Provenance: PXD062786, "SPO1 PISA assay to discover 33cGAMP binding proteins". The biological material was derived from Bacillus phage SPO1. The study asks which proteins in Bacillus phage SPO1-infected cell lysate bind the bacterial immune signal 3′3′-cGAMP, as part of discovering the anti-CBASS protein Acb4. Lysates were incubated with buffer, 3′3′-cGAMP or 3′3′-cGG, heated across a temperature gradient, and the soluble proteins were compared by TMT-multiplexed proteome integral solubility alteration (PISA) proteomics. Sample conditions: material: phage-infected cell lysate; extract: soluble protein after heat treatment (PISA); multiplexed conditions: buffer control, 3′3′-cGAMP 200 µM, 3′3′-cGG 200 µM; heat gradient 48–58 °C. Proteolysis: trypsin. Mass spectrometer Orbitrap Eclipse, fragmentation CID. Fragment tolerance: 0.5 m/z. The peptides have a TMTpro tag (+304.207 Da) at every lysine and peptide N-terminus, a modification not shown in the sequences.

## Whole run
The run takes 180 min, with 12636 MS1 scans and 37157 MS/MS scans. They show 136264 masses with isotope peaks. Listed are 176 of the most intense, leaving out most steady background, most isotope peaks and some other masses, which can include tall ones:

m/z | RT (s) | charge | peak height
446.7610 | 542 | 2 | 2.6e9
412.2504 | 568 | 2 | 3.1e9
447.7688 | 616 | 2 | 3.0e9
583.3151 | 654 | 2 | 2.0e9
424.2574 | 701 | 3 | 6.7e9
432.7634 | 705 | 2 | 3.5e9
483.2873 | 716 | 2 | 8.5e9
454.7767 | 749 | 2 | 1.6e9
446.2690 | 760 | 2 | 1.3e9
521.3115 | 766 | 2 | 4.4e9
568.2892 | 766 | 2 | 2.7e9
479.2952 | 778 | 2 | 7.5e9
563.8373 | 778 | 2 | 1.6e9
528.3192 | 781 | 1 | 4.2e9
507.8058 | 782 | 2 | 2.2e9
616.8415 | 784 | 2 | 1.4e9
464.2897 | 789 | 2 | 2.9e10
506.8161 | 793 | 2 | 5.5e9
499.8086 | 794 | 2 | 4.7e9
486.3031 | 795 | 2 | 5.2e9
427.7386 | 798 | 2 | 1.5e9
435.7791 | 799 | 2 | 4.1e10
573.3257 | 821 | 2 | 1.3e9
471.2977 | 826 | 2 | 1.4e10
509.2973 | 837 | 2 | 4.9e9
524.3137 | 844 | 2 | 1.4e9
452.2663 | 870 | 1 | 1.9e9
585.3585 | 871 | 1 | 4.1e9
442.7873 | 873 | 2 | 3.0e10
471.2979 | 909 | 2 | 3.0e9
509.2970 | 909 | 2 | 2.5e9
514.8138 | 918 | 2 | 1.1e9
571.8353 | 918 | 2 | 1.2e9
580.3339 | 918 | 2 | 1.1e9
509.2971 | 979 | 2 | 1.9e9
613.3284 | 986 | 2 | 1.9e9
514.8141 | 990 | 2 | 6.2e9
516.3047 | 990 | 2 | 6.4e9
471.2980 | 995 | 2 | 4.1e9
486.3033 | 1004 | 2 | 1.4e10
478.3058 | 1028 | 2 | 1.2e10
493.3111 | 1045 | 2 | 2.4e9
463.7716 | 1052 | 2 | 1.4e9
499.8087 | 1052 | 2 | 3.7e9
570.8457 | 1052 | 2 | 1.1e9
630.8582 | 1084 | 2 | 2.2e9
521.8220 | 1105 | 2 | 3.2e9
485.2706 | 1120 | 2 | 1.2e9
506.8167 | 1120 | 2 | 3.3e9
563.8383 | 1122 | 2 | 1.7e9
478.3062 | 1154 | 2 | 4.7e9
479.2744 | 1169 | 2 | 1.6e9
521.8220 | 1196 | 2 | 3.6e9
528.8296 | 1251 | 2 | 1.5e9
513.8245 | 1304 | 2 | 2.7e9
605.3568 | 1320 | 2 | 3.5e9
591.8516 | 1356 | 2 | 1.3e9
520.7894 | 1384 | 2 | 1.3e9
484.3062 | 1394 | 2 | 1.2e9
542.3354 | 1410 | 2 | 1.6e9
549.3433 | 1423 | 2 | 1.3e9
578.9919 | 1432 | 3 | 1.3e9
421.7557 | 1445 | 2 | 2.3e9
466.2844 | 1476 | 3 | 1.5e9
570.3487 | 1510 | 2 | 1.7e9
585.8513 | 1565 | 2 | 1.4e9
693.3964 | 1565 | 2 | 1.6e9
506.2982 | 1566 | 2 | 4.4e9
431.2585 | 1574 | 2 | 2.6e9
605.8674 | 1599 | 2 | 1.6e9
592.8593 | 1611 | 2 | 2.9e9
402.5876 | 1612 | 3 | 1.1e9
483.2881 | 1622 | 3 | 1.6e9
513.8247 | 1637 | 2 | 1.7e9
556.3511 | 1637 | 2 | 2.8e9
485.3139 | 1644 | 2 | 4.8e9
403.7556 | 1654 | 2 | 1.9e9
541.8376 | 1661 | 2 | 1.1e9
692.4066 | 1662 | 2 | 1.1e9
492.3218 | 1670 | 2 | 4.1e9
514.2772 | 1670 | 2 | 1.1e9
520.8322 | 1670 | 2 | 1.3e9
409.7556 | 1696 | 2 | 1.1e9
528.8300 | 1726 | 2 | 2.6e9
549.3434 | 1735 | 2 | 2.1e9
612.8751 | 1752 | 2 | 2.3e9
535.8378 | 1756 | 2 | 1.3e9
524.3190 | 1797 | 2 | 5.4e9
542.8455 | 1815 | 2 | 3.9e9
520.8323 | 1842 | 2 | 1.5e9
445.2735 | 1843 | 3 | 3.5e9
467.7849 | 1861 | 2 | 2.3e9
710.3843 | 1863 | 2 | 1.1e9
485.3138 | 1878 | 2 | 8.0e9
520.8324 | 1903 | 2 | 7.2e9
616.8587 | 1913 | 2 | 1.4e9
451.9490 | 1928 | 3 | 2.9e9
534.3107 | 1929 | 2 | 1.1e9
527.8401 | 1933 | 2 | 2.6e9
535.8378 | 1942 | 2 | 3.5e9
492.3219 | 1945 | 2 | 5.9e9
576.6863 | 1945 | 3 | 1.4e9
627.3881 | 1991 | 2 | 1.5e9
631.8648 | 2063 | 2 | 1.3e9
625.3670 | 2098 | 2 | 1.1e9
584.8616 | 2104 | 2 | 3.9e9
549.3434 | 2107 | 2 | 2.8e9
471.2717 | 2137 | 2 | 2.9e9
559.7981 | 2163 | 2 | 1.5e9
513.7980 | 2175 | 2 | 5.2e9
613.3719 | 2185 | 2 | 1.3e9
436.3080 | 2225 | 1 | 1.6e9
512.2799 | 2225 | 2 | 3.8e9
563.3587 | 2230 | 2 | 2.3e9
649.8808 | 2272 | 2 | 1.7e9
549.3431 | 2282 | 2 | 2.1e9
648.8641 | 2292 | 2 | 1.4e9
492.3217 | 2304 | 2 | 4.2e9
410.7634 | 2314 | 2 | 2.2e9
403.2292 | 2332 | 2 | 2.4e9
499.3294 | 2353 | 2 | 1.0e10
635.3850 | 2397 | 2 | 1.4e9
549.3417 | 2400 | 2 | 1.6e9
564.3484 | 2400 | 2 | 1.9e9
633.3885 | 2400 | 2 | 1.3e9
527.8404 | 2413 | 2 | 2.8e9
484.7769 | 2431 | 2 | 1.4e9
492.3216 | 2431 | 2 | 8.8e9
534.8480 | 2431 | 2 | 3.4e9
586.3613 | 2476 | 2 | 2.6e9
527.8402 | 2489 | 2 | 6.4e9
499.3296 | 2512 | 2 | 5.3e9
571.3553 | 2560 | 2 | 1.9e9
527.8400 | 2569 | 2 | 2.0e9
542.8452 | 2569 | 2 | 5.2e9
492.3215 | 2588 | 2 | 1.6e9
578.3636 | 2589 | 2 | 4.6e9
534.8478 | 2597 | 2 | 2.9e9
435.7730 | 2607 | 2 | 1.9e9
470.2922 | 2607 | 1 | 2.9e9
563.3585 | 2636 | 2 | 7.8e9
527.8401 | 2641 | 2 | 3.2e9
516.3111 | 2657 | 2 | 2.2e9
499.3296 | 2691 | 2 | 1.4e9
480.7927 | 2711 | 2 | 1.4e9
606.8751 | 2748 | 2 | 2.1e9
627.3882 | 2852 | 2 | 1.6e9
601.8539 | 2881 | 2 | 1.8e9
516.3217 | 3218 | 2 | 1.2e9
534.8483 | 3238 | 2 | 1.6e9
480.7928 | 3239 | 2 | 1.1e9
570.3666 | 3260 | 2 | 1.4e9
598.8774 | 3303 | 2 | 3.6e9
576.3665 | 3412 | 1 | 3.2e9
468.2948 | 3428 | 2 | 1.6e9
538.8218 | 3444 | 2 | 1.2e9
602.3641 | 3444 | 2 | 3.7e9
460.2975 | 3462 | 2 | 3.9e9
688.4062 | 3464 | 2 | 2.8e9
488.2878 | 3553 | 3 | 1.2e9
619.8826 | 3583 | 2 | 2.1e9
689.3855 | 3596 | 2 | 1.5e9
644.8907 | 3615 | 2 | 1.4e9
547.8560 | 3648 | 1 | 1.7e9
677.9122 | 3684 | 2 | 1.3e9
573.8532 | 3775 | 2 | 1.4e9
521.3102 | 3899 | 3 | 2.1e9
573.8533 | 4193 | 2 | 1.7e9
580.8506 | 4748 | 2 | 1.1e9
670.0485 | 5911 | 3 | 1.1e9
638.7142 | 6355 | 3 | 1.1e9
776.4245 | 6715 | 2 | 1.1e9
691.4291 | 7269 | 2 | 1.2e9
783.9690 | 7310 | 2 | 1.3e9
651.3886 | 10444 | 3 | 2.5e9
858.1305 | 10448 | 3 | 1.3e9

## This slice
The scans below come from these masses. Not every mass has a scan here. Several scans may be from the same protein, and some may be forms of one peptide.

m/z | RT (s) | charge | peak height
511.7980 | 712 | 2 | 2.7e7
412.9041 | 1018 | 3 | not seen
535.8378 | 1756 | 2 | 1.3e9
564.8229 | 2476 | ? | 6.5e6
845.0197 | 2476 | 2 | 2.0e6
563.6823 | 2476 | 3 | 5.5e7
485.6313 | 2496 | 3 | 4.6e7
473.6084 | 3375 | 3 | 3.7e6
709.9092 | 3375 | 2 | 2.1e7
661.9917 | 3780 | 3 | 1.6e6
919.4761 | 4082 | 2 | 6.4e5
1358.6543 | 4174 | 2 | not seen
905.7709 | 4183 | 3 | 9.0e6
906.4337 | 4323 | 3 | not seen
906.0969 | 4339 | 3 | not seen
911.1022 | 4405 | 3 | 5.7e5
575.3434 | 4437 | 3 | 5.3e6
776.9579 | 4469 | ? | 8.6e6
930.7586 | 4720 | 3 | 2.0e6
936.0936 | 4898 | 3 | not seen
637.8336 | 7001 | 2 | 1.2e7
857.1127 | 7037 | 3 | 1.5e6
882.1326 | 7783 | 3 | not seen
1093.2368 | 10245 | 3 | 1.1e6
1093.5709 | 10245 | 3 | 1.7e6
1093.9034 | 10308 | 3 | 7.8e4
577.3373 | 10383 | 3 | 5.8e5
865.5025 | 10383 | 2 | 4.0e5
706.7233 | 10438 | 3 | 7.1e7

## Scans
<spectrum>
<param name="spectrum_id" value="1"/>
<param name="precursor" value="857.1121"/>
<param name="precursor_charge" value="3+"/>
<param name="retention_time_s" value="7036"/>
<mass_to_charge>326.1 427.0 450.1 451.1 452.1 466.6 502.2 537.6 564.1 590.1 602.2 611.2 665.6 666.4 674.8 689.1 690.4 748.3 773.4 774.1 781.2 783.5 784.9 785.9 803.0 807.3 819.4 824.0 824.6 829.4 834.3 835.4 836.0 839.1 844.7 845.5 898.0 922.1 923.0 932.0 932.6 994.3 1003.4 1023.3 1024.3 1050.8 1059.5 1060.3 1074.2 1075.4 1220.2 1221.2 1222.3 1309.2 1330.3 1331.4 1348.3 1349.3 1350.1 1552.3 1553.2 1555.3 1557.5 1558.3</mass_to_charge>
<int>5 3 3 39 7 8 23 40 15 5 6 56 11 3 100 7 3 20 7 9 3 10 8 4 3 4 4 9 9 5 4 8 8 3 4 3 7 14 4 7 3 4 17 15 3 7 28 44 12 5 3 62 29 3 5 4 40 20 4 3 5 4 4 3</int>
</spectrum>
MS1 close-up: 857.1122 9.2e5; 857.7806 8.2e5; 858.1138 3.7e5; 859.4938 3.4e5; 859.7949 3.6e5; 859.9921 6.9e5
Rank 1: GEVVNEAAM[Oxidation]PDLTDDQLK [99%]
Explained peaks:
  451.1 y1 +K
  564.1 y2 +L
  807.3 y4 +DQ
  922.1 y5 +D
  1023.3 y6 +T
  1348.3 y9 +PDL
  674.8 y9++
  748.3 y10++ +M[Oxidation]
  783.5 y11++ +A
  819.4 y12++ +A
  590.1 b3 +GEV
  689.1 b4 +V
  803.0 b5 +N
  466.6 b6++ +E
  502.2 b7++ +A
  1074.2 b8 +A
  537.6 b8++
  1221.2 b9 +M[Oxidation]
  611.2 b9++
  774.1 b12++ +PDL
  824.6 b13++ +T
  1060.3 b17++
  665.6 y9-H2O++
  994.3 b16-H2O++
  1050.8 b17-H2O++
  1003.4 b16++ or b7
  452.1 y1 13C
  923.0 y5 13C
  1024.3 y6 13C
  1075.4 b8 13C
  1222.3 b9 13C
  1349.3 y9 13C

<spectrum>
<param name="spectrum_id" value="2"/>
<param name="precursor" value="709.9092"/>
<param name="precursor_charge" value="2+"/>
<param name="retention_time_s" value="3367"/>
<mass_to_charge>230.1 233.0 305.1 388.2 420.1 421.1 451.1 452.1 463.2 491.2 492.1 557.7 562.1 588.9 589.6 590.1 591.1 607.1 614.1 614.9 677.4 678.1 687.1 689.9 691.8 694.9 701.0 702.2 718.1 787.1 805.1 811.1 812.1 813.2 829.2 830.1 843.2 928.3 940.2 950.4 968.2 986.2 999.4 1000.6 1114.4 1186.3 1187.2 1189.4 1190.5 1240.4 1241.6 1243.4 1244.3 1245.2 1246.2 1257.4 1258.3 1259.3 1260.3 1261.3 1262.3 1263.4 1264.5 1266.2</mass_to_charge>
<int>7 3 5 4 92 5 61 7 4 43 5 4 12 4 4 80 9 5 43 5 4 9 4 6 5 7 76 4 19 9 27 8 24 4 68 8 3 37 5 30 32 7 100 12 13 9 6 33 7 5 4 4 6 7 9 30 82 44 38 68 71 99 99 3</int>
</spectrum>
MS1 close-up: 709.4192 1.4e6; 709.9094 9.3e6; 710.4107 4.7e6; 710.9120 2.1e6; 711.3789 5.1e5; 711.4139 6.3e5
Rank 1: DAVQSYK [99%]
Explained peaks:
  451.1 y1 +K
  614.1 y2 +Y
  829.2 y4 +QS
  928.3 y5 +V
  999.4 y6 +A
  420.1 b1 +D
  491.2 b2 +A
  590.1 b3 +V
  718.1 b4 +Q
  805.1 b5 +S
  968.2 b6 +Y
  811.1 y4-H2O
  812.1 y4-NH3
  787.1 b5-H2O
  950.4 b6-H2O
  463.2 a2
  562.1 a3
  940.2 a6
  421.1 b1 13C
  452.1 y1 13C
  492.1 b2 13C
  591.1 b3 13C
  813.2 y4-NH3 13C
  830.1 y4 13C

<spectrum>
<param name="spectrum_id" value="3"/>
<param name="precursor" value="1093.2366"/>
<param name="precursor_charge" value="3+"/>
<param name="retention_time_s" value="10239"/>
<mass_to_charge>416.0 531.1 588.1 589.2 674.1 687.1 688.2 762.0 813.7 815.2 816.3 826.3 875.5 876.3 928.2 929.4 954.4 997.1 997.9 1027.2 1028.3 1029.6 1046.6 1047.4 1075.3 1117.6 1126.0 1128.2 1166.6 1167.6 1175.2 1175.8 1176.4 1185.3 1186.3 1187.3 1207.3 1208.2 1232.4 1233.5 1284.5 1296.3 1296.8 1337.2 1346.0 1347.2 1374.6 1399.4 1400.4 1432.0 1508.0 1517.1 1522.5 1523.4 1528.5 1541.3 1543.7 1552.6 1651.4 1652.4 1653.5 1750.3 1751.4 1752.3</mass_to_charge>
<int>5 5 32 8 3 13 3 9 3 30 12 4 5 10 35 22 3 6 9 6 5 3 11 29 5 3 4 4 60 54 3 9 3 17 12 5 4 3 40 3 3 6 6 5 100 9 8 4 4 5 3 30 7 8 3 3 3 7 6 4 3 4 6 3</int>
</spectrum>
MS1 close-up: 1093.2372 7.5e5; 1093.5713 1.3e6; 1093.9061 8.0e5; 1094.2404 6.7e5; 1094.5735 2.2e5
Rank 1: QQIQNYQSDIEVQDVGTVIQVGDGIAR [99%]
Explained peaks:
  416.0 y4
  531.1 y5 +D
  588.1 y6 +G
  687.1 y7 +V
  815.2 y8 +Q
  928.2 y9 +I
  1185.3 y12 +GTV
  1284.5 y13 +V
  1399.4 y14 +D
  813.7 y16++ +VQ
  674.1 b3 +QQI
  1207.3 b7
  1522.5 b10 +SDI
  762.0 b10++
  1651.4 b11 +E
  997.9 b14++ +VQD
  1047.4 b15++ +V
  1075.3 b16++ +G
  1126.0 b17++ +T
  1175.8 b18++ +V
  1232.4 b19++ +I
  1346.0 b21++ +QV
  1517.1 b25++
  1166.6 b18-H2O++
  589.2 y6 13C
  688.2 y7 13C
  816.3 y8 13C
  1186.3 y12 13C
  1208.2 b7 13C
  1523.4 b10 13C
  1652.4 b11 13C

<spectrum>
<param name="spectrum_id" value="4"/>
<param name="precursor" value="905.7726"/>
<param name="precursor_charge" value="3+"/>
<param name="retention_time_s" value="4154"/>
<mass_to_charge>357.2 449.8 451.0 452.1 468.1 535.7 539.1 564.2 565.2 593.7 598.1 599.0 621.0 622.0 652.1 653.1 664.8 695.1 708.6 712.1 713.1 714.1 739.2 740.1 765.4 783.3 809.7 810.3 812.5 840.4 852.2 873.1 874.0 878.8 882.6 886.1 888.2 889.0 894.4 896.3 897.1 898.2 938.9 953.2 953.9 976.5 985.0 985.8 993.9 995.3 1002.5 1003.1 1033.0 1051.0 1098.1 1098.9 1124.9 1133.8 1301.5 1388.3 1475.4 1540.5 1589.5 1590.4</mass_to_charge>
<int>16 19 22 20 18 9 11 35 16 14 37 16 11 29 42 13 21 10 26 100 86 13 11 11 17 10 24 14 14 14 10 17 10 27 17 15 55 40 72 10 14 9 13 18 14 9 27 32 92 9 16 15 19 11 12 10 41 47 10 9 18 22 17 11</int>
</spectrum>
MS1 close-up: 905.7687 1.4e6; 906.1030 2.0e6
Rank 1: YAISTSGNSDSSNGGDSVNM[Oxidation]K [99%]
Explained peaks:
  451.0 y1 +K
  598.1 y2 +M[Oxidation]
  712.1 y3 +N
  535.7 y7++
  564.2 y8++ +G
  664.8 y10++ +SN
  708.6 y11++ +S
  809.7 y13++ +SD
  894.4 y15++ +GN
  1124.9 y20++
  468.1 b1 +Y
  539.1 b2 +A
  652.1 b3 +I
  739.2 b4 +S
  840.4 b5 +T
  1098.1 b8 +SGN
  953.2 b17++
  1002.5 b18++ +V
  695.1 y3-NH3
  995.3 y6-H2O
  599.0 y2 13C
  653.1 b3 13C

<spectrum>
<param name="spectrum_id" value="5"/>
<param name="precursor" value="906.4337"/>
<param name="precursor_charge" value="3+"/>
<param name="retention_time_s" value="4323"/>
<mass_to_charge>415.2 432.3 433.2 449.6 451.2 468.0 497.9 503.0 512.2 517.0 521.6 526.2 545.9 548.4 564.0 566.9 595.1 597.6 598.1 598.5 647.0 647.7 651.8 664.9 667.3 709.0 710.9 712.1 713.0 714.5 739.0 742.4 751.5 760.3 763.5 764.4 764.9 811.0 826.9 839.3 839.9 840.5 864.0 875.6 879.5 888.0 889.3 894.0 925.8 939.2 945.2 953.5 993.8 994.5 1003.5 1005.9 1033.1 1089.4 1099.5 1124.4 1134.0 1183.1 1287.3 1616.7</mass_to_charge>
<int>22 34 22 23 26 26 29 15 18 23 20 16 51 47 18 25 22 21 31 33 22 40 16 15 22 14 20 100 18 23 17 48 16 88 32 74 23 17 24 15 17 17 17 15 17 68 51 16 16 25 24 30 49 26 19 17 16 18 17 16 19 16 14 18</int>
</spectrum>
Rank 1: YAISTSGNSDSSN[Deamidated]GGDSVNM[Oxidation]K as its M+1 isotope [50%]; YAISTSGN[Deamidated]SDSSNGGDSVNM[Oxidation]K as its M+1 isotope [35%]
Explained peaks (first sequence):
  451.2 y1 +K
  598.1 y2 +M[Oxidation]
  712.1 y3 +N
  449.6 y5++ +SV
  709.0 y11++
  939.2 y16++
  1033.1 y18++ +ST
  1089.4 y19++ +I
  468.0 b1 +Y
  953.5 b17++
  993.8 b18-H2O++
  713.0 y3 13C

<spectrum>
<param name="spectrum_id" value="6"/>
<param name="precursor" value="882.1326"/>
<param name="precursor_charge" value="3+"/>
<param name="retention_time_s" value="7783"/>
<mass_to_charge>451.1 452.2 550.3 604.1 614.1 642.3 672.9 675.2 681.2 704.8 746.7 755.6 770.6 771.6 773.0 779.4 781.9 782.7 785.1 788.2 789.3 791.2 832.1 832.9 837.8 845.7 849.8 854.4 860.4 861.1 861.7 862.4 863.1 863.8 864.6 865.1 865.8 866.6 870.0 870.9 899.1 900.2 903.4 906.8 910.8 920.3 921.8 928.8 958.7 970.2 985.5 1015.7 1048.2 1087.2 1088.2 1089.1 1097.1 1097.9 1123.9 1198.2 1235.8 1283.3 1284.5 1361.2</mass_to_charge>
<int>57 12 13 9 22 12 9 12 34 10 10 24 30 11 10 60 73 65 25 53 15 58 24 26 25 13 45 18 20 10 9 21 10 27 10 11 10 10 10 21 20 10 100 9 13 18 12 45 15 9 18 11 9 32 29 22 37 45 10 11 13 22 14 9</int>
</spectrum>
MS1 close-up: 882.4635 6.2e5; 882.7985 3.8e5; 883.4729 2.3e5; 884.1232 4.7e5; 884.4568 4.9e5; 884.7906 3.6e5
Rank 1: GELALDPSPVYNNANGNYK [99%]
Explained peaks:
  451.1 y1 +K
  614.1 y2 +Y
  785.1 y4 +GN
  899.1 y5 +N
  970.2 y6 +A
  1198.2 y8 +NN
  681.2 y9++ +Y
  779.4 y11++ +PV
  928.8 y14++ +DPS
  985.5 y15++ +L
  604.1 b3 +GEL
  675.2 b4 +A
  788.2 b5 +L
  903.4 b6 +D
  1087.2 b8 +PS
  1283.3 b10 +PV
  642.3 b10++
  837.8 b13++ +YNN
  958.7 b16++ +ANG
  1015.7 b17++ +N
  1097.9 b18++ +Y
  452.2 y1 13C
  789.3 b5 13C
  900.2 y5 13C
  1284.5 b10 13C

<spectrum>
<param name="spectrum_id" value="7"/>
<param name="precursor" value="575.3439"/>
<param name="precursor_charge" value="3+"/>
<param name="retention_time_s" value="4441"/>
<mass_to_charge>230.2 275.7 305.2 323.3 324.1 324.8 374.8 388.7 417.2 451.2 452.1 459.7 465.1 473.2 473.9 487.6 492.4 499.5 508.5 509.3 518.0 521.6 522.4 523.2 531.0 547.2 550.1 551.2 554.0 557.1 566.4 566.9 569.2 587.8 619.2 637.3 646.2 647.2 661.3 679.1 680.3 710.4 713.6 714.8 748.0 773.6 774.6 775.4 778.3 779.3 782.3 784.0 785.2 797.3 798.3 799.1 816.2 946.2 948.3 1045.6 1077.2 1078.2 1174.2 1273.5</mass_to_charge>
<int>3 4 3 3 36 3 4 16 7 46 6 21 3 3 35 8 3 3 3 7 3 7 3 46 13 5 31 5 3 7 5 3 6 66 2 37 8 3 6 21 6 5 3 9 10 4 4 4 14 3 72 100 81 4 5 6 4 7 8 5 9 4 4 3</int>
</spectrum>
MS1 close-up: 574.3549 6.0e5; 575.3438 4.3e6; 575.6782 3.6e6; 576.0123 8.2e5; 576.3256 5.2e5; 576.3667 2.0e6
Rank 1: RADEGIVEVK [99%]
Explained peaks:
  451.2 y1 +K
  550.1 y2 +V
  679.1 y3 +E
  778.3 y4 +V
  948.3 y6 +GI
  1077.2 y7 +E
  324.1 b3++ +RAD
  388.7 b4++ +E
  417.2 b5++ +G
  946.2 b6 +I
  473.9 b6++
  523.2 b7++ +V
  587.8 b8++ +E
  1273.5 b9 +V
  637.3 b9++
  531.0 y7-NH3++
  619.2 a3
  452.1 y1 13C
  551.2 y2 13C
  680.3 y3 13C
  779.3 y4 13C
  1078.2 y7 13C

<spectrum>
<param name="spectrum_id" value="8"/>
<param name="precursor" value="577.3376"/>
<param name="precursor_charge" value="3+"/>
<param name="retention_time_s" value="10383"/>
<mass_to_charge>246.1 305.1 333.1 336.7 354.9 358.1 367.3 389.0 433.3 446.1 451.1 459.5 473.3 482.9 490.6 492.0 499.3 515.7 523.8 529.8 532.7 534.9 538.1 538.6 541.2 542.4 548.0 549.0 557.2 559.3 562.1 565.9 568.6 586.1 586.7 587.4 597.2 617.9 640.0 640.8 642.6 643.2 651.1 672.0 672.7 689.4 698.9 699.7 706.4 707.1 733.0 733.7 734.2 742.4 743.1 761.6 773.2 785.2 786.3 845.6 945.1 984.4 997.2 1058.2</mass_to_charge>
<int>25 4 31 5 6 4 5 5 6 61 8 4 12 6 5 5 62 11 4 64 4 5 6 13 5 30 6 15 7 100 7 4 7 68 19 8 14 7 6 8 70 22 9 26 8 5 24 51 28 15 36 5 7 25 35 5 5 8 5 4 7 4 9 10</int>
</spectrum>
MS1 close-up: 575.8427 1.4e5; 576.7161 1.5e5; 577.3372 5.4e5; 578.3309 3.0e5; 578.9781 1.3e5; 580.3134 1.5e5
Rank 1: AELDPDLIIISAR [99%]
Explained peaks:
  246.1 y2 +AR
  333.1 y3 +S
  446.1 y4 +I
  559.3 y5 +I
  336.7 y6++ +I
  451.1 y8++ +DL
  499.3 y9++ +P
  473.3 b6++
  529.8 b7++ +L
  586.1 b8++ +I
  642.6 b9++ +I
  699.7 b10++ +I
  743.1 b11++ +S
  541.2 y5-H2O

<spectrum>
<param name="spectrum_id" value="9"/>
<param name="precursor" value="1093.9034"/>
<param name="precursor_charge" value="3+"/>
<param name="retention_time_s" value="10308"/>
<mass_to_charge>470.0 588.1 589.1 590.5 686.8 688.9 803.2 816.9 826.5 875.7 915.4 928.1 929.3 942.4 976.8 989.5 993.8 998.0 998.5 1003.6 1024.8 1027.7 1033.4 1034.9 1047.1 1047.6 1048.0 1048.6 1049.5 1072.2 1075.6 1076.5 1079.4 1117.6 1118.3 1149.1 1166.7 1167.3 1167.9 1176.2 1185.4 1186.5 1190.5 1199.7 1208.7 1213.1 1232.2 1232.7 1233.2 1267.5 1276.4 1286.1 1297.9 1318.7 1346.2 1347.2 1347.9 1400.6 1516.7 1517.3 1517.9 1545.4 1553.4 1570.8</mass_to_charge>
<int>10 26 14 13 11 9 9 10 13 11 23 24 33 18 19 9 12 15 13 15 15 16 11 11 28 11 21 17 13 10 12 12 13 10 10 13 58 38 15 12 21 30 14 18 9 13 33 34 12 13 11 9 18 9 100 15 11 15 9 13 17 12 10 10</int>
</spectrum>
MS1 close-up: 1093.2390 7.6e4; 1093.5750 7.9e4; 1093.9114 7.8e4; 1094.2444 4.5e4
Rank 1: QQIQNYQSDIEVQDVGTVIQVGDGIAR as its M+2 isotope [50%]
Explained peaks:
  588.1 y6
  1185.4 y12
  1079.4 b6
  1047.1 b15++
  1075.6 b16++ +G
  1232.2 b19++ +TVI
  1516.7 b25++
  1190.5 b7-NH3
  1276.4 b8-H2O
  1166.7 b18-H2O++

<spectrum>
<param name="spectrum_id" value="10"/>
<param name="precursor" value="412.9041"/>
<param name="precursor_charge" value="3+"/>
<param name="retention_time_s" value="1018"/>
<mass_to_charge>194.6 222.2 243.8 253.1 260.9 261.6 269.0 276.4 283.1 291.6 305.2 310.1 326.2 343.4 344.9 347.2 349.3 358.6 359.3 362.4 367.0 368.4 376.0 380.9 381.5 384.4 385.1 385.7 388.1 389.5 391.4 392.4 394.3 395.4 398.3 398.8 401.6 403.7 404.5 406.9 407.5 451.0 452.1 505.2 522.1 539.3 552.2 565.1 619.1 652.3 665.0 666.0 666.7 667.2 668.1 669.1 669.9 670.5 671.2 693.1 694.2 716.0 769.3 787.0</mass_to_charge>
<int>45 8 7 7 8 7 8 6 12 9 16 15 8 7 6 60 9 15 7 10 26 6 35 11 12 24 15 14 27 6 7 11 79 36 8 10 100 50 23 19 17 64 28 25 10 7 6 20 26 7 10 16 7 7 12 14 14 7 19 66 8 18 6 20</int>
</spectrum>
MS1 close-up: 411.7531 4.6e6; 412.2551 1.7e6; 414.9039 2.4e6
Rank 1: none found

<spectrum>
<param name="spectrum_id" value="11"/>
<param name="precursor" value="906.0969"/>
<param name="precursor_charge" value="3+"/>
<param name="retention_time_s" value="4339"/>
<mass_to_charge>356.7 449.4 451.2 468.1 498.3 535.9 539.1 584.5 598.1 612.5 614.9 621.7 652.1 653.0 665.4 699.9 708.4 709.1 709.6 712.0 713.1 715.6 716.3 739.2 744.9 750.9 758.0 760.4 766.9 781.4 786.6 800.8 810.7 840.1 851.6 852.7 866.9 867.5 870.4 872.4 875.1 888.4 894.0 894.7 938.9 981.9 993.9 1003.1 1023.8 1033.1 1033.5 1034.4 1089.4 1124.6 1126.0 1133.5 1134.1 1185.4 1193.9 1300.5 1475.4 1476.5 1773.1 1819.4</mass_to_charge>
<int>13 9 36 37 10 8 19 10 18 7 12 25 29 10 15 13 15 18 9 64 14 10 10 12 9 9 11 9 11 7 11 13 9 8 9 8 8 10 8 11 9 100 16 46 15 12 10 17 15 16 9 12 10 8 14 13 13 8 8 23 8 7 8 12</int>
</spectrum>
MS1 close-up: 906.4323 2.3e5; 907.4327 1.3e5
Relative to scan 4, the neutral mass is about 0.97 Da heavier. The peaks in common include that scan's b1, b2, b3, b4, y1, y2 and y7++.
Rank 1: YAISTSGNSDSSN[Deamidated]GGDSVNM[Oxidation]K [85%]
Explained peaks:
  451.2 y1 +K
  598.1 y2 +M[Oxidation]
  356.7 y3++ +N
  535.9 y7++
  621.7 y9++ +N[Deamidated]G
  665.4 y10++ +S
  709.1 y11++ +S
  866.9 y14++ +NSD
  938.9 y16++ +SG
  1033.1 y18++ +ST
  1089.4 y19++ +I
  468.1 b1 +Y
  539.1 b2 +A
  652.1 b3 +I
  739.2 b4 +S
  1185.4 b9
  1300.5 b10 +D
  1003.1 b18++
  1133.5 b20++ +NM[Oxidation]
  699.9 y11-H2O++
  800.8 y13-H2O++
  1023.8 y18-H2O++
  993.9 b18-H2O++
  653.0 b3 13C

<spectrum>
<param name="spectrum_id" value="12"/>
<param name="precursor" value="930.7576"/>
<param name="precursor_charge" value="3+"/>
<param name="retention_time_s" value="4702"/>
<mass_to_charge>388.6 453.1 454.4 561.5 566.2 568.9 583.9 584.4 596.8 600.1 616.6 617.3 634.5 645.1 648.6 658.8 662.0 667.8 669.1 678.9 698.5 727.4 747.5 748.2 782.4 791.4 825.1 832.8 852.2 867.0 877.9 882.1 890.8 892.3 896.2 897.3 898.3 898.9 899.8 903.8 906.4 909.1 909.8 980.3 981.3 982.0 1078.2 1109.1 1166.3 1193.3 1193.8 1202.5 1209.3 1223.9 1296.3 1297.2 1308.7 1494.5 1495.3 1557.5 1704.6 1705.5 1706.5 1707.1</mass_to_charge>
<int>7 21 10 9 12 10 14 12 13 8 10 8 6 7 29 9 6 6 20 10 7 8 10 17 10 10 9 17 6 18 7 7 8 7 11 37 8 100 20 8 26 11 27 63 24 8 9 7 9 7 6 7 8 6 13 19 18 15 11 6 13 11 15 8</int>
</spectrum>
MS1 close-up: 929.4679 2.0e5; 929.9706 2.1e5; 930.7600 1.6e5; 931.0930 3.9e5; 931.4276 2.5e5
Rank 1: YGHNEM[Oxidation]DEPSTTQPM[Oxidation]LYDAVR [98%]
Explained peaks:
  980.3 y8
  1209.3 y10 +TQ
  1494.5 y13 +PST
  747.5 y13++
  662.0 b3 +YGH
  388.6 b4++ +N
  453.1 b5++ +E
  584.4 b7++ +M[Oxidation]D
  1296.3 b8 +E
  648.6 b8++
  791.4 b11++ +PST
  906.4 b13++ +TQ
  1166.3 b17++
  1223.9 b18++ +D
  1308.7 b20++ +AV
  782.4 b11-H2O++
  832.8 b12-H2O++
  897.3 b13-NH3++ or b13-H2O++
  981.3 y8 13C

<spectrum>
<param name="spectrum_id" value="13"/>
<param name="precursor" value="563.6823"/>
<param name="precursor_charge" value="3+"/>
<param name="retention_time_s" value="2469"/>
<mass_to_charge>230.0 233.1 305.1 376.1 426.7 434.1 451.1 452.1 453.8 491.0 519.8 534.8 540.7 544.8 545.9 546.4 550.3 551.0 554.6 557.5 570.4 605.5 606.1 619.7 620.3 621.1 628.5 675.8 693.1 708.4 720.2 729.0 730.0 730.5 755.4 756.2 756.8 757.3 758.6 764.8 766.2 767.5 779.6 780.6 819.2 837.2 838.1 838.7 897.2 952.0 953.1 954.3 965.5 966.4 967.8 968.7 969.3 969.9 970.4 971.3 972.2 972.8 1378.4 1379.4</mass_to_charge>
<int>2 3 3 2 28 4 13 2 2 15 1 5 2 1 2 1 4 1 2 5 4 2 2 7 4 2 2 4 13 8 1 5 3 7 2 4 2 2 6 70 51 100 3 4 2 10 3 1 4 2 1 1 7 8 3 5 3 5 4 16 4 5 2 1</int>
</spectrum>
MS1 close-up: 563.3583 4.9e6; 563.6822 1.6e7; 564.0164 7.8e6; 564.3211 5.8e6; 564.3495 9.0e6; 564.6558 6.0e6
Rank 1: KDESAVK [98%]
Explained peaks:
  451.1 y1 +K
  550.3 y2 +V
  708.4 y4 +SA
  837.2 y5 +E
  426.7 b2++ +KD
  491.0 b3++ +E
  534.8 b4++ +S
  570.4 b5++ +A
  619.7 b6++ +V
  434.1 y1-NH3
  452.1 y1 13C
  838.1 y5 13C

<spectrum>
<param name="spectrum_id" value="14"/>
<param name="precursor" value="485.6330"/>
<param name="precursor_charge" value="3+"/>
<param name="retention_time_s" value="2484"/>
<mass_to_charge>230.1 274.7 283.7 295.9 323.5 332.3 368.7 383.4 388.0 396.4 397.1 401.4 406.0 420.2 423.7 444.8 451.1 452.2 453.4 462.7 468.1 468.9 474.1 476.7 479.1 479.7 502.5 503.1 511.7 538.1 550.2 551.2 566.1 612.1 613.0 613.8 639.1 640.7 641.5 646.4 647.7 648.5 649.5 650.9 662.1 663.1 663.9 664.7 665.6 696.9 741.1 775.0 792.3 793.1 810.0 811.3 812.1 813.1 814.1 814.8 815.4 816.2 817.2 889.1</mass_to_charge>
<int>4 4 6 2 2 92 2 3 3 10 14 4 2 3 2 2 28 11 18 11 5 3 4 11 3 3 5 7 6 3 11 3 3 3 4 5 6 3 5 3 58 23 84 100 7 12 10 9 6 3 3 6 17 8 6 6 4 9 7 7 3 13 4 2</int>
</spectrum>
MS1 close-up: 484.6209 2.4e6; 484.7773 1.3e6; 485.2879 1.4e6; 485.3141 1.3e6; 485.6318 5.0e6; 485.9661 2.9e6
Rank 1: RSDELVK [80%]
Explained peaks:
  451.1 y1 +K
  550.2 y2 +V
  453.4 b5++
  332.3 b3++ or y3++
  396.4 b4++ or y4++
  663.1 b3 or y3
  792.3 b4 or y4
  452.2 y1 13C
  551.2 y2 13C

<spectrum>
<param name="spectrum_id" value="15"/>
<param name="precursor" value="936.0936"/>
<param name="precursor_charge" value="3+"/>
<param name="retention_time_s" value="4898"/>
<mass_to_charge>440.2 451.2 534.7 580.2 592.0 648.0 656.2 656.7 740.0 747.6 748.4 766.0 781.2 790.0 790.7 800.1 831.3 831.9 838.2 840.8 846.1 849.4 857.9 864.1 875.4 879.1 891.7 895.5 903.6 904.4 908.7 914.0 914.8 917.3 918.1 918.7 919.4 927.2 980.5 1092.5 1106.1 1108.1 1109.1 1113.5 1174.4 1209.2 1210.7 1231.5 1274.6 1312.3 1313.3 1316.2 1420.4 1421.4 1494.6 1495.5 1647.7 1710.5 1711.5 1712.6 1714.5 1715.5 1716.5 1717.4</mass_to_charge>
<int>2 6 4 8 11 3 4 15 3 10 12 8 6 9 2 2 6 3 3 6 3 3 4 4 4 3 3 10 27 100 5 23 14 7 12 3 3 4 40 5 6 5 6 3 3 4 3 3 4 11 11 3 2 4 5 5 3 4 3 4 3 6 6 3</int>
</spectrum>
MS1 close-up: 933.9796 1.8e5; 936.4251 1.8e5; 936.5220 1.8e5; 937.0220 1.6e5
Relative to scan 12, the neutral mass is about 16.01 Da heavier. The peaks in common include that scan's y8 and y13++. Moved by the same mass, divided by the ion's charge: scan 12's b7++ to 592.0, b8 to 1312.3, b8++ to 656.7, b13++ to 914.0, b18++ to 1231.5.
Rank 1: YGHNEM[Dioxidation]DEPSTTQPM[Oxidation]LYDAVR [85%]
Explained peaks:
  980.5 y8
  747.6 y13++
  534.7 b6++
  592.0 b7++ +D
  1312.3 b8 +E
  656.7 b8++
  914.0 b13++
  1092.5 b16++ +PM[Oxidation]L
  1231.5 b18++ +YD
  440.2 a1
  1313.3 b8 13C

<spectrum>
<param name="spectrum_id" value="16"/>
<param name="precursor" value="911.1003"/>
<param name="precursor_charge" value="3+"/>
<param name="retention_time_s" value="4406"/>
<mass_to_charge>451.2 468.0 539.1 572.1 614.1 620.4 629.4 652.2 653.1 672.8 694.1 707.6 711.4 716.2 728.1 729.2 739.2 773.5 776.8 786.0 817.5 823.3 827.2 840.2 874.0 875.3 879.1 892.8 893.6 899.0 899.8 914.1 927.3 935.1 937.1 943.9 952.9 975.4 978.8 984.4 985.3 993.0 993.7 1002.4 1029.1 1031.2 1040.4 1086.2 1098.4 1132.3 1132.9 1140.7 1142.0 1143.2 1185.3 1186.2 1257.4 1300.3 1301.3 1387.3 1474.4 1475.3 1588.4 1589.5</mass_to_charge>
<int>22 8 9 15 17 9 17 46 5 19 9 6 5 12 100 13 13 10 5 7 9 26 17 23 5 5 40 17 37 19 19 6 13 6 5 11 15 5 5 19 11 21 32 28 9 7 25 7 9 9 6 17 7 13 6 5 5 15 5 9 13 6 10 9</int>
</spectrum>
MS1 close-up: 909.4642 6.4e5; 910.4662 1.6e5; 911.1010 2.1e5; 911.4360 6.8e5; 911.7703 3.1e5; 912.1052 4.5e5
Compared with scan 4, this peptide measures about 15.98 Da heavier. The peaks in common include that scan's b2, b3, b4, b5, b8, b17++, b18++ and y1. Shifted by that mass, divided by the ion's charge: that scan's y2 to 614.1, y3 to 728.1, y8++ to 572.1, y10++ to 672.8, y11++ to 716.2.
Rank 1: YAISTSGNSDSSNGGDSVNM[Dioxidation]K [90%]
Explained peaks:
  451.2 y1 +K
  614.1 y2 +M[Dioxidation]
  728.1 y3 +N
  827.2 y4 +V
  1143.2 y8
  572.1 y8++
  1257.4 y9 +N
  629.4 y9++
  672.8 y10++ +S
  716.2 y11++ +S
  773.5 y12++ +D
  817.5 y13++ +S
  1040.4 y18++
  468.0 b1 +Y
  539.1 b2 +A
  652.2 b3 +I
  739.2 b4 +S
  840.2 b5 +T
  927.3 b6 +S
  984.4 b7 +G
  1098.4 b8 +N
  1185.3 b9 +S
  1300.3 b10 +D
  1387.3 b11 +S
  694.1 b11++
  1474.4 b12 +S
  1588.4 b13 +N
  823.3 b14++ +G
  952.9 b17++ +GDS
  1002.4 b18++ +V
  1140.7 b20++ +NM[Dioxidation]
  893.6 y15-H2O++
  1031.2 y18-H2O++
  943.9 b17-H2O++
  993.7 b18-H2O++
  653.1 b3 13C
  729.2 y3 13C
  985.3 b7 13C
  1186.2 b9 13C
  1301.3 b10 13C
  1475.3 b12 13C
  1589.5 b13 13C

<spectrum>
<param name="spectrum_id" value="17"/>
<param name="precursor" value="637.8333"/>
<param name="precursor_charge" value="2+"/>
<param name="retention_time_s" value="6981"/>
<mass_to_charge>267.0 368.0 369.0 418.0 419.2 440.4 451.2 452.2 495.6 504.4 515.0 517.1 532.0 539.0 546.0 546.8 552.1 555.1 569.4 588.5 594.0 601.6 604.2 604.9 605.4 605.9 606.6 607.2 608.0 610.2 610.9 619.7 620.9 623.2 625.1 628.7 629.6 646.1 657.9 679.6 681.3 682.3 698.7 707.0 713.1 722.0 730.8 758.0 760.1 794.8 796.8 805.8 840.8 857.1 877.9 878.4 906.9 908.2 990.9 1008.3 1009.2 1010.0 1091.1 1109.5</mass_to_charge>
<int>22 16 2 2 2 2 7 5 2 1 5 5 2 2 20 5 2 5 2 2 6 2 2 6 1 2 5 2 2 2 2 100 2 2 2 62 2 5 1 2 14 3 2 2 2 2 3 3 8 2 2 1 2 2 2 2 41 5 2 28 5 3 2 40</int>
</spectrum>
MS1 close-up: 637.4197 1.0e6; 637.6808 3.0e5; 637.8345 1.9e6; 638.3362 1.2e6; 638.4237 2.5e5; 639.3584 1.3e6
Rank 1: LVENFTTM[Oxidation] [99%]
Explained peaks:
  267.0 y2 +TM[Oxidation]
  368.0 y3 +T
  515.0 y4 +F
  758.0 y6 +EN
  418.0 b1 +L
  517.1 b2 +V
  646.1 b3 +E
  760.1 b4 +N
  1008.3 b6 +FT
  1109.5 b7 +T
  628.7 precursor-H2O++
  369.0 y3 13C
  1009.2 b6 13C

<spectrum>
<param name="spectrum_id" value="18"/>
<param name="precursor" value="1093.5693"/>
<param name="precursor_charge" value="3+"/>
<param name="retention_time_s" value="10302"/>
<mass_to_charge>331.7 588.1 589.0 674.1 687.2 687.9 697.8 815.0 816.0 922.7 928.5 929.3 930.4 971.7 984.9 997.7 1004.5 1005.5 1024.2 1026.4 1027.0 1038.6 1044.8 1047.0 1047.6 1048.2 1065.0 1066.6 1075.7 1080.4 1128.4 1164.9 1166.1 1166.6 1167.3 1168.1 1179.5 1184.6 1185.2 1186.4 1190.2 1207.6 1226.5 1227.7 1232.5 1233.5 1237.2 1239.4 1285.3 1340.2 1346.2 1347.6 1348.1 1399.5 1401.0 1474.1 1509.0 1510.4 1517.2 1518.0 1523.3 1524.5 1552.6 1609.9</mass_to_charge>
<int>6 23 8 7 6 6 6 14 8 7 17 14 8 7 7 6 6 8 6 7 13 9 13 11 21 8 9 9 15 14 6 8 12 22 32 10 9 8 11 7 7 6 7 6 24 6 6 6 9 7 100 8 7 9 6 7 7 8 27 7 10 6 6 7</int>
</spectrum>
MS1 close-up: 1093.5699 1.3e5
Rank 1: QQIQNYQSDIEVQDVGTVIQVGDGIAR as its M+1 isotope [65%]; QQIQN[Deamidated]YQSDIEVQDVGTVIQVGDGIAR [10%]; Q[Deamidated]QIQNYQSDIEVQDVGTVIQVGDGIAR [5%]
Explained peaks (first sequence):
  588.1 y6
  687.2 y7 +V
  815.0 y8 +Q
  928.5 y9 +I
  1128.4 y11 +TV
  1185.2 y12 +G
  1399.5 y14 +DV
  674.1 b3 +QQI
  1207.6 b7
  1047.0 b15++
  1075.7 b16++ +G
  1232.5 b19++ +TVI
  1346.2 b21++ +QV
  1517.2 b25++
  1027.0 y20-H2O++
  1066.6 b16-H2O++
  1166.6 b18-H2O++
  1167.3 y12-H2O or b18-NH3++
  589.0 y6 13C
  816.0 y8 13C
  1186.4 y12 13C

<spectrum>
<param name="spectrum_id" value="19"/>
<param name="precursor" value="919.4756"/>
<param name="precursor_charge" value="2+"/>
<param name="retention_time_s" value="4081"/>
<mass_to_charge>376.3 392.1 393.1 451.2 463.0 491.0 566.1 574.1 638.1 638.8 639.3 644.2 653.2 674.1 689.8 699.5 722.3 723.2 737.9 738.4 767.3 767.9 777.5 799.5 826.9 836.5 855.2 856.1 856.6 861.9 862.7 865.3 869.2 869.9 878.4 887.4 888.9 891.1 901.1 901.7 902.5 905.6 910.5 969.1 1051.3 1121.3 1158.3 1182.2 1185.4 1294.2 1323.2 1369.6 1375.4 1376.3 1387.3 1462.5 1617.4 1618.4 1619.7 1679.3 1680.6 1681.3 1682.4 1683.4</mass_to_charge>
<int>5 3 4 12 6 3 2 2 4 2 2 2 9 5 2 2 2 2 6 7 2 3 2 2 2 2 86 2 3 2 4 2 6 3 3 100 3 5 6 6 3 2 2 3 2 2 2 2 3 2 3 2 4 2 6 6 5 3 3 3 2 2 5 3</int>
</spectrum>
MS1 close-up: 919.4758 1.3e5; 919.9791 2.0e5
Rank 1: ASPYM[Oxidation]VTDSDK [85%]
Explained peaks:
  451.2 y1 +K
  566.1 y2 +D
  653.2 y3 +S
  869.2 y5 +TD
  1375.4 y9
  1462.5 y10 +S
  463.0 b2 +AS
  723.2 b4 +PY
  1185.4 b8
  1387.3 b10 +SD
  1369.6 b10-H2O
  1376.3 y9 13C

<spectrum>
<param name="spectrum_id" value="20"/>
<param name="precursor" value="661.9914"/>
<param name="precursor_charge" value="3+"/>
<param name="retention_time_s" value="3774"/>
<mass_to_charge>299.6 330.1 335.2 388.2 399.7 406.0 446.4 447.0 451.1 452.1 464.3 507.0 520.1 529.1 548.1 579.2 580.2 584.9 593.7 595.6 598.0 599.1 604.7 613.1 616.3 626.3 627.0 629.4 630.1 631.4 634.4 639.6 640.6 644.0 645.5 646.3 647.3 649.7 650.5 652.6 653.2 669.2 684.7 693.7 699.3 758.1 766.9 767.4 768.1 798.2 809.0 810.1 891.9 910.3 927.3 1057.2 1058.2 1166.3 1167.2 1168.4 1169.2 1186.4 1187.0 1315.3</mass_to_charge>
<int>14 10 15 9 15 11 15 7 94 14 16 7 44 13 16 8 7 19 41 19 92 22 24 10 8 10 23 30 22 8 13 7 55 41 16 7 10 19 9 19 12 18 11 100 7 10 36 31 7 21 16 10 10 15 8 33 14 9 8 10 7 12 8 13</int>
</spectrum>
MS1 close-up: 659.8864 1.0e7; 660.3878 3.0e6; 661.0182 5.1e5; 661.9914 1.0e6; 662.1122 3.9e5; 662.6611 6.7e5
Rank 1: NENM[Oxidation]TFEEAM[Oxidation]K [99%]
Explained peaks:
  451.1 y1 +K
  598.0 y2 +M[Oxidation]
  299.6 y2++
  669.2 y3 +A
  335.2 y3++
  798.2 y4 +E
  399.7 y4++
  927.3 y5 +E
  464.3 y5++
  548.1 b2 +NE
  1057.2 b6
  1186.4 b7 +E
  593.7 b7++
  1315.3 b8 +E
  693.7 b9++ +A
  766.9 b10++ +M[Oxidation]
  579.2 y7-H2O++
  652.6 y8-H2O++
  684.7 b9-H2O++
  758.1 b10-H2O++
  520.1 a2
  910.3 b5 or y5-NH3
  452.1 y1 13C
  599.1 y2 13C
  1058.2 b6 13C

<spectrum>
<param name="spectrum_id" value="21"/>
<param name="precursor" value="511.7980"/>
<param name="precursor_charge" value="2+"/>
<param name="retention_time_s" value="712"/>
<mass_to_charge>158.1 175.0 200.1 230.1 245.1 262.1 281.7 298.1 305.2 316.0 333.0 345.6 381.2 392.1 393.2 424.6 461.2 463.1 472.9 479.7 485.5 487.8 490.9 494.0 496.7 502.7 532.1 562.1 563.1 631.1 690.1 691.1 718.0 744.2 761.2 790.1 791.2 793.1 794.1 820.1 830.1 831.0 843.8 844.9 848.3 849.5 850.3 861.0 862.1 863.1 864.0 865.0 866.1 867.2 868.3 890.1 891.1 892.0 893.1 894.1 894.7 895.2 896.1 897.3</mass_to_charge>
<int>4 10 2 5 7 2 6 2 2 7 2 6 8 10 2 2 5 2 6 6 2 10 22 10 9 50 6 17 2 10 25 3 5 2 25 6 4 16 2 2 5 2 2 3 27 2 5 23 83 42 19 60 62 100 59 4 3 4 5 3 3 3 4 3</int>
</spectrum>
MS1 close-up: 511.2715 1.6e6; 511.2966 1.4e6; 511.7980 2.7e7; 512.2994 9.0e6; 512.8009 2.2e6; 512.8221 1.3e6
Rank 1: SVAQASR [99%]
Explained peaks:
  175.0 y1 +R
  333.0 y3 +AS
  532.1 y5 +AQ
  631.1 y6 +V
  392.1 b1 +S
  490.9 b2 +V
  562.1 b3 +A
  690.1 b4 +Q
  761.2 b5 +A
  848.3 b6 +S
  830.1 b6-H2O
  463.1 a2
  502.7 precursor-H2O++
  393.2 b1 13C
  563.1 b3 13C
  691.1 b4 13C
  831.0 b6-H2O 13C
  849.5 b6 13C

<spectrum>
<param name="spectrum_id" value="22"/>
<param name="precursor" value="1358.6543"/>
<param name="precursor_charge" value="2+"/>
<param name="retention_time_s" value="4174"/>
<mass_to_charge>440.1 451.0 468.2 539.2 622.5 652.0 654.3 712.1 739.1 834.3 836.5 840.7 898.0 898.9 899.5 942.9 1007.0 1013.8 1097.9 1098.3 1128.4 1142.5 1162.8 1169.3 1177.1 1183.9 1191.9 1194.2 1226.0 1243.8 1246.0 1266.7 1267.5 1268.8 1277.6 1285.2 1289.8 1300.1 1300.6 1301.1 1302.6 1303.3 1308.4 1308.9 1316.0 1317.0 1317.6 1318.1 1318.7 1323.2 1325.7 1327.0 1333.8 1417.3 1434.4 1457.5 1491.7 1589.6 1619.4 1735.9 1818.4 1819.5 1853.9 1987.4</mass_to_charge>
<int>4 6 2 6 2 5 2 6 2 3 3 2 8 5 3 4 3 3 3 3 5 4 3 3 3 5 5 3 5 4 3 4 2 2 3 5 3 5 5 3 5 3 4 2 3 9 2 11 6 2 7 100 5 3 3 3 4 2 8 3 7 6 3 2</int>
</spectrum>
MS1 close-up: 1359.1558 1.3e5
Rank 1: YAISTSGNSDSSNGGDSVNM[Oxidation]K as its M+1 isotope [65%]; YAISTSGNSDSSN[Deamidated]GGDSVNM[Oxidation]K [15%]
Explained peaks (first sequence):
  451.0 y1 +K
  712.1 y3 +NM[Oxidation]
  468.2 b1 +Y
  539.2 b2 +A
  652.0 b3 +I
  739.1 b4 +S
  1098.3 b8
  1300.6 b10 +SD
  1457.5 b12-NH3
  440.1 a1

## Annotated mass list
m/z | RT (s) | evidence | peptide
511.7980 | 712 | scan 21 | SVAQASR
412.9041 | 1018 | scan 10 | no label
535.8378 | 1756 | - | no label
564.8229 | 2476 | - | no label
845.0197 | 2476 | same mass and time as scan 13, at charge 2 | KDESAVK
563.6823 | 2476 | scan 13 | KDESAVK
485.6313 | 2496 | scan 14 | RSDELVK (uncertain)
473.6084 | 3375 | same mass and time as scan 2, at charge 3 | DAVQSYK
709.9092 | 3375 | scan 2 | DAVQSYK
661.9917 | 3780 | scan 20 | NENM[Oxidation]TFEEAM[Oxidation]K
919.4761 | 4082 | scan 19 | ASPYM[Oxidation]VTDSDK
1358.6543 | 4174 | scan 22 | YAISTSGNSDSSNGGDSVNM[Oxidation]K as its M+1 isotope (uncertain)
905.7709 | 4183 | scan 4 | YAISTSGNSDSSNGGDSVNM[Oxidation]K
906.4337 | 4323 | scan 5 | YAISTSGNSDSSN[Deamidated]GGDSVNM[Oxidation]K as its M+1 isotope (uncertain)
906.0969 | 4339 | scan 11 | YAISTSGNSDSSN[Deamidated]GGDSVNM[Oxidation]K
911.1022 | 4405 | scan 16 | YAISTSGNSDSSNGGDSVNM[Dioxidation]K
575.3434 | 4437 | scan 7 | RADEGIVEVK
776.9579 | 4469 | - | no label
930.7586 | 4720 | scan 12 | YGHNEM[Oxidation]DEPSTTQPM[Oxidation]LYDAVR
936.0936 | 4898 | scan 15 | YGHNEM[Dioxidation]DEPSTTQPM[Oxidation]LYDAVR
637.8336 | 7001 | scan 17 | LVENFTTM[Oxidation]
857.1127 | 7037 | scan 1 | GEVVNEAAM[Oxidation]PDLTDDQLK
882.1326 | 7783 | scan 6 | GELALDPSPVYNNANGNYK
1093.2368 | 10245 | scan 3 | QQIQNYQSDIEVQDVGTVIQVGDGIAR
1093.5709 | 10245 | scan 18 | QQIQNYQSDIEVQDVGTVIQVGDGIAR as its M+1 isotope (uncertain)
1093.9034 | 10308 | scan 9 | QQIQNYQSDIEVQDVGTVIQVGDGIAR as its M+2 isotope (only a guess)
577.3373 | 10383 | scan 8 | AELDPDLIIISAR
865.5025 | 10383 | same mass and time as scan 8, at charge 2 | AELDPDLIIISAR
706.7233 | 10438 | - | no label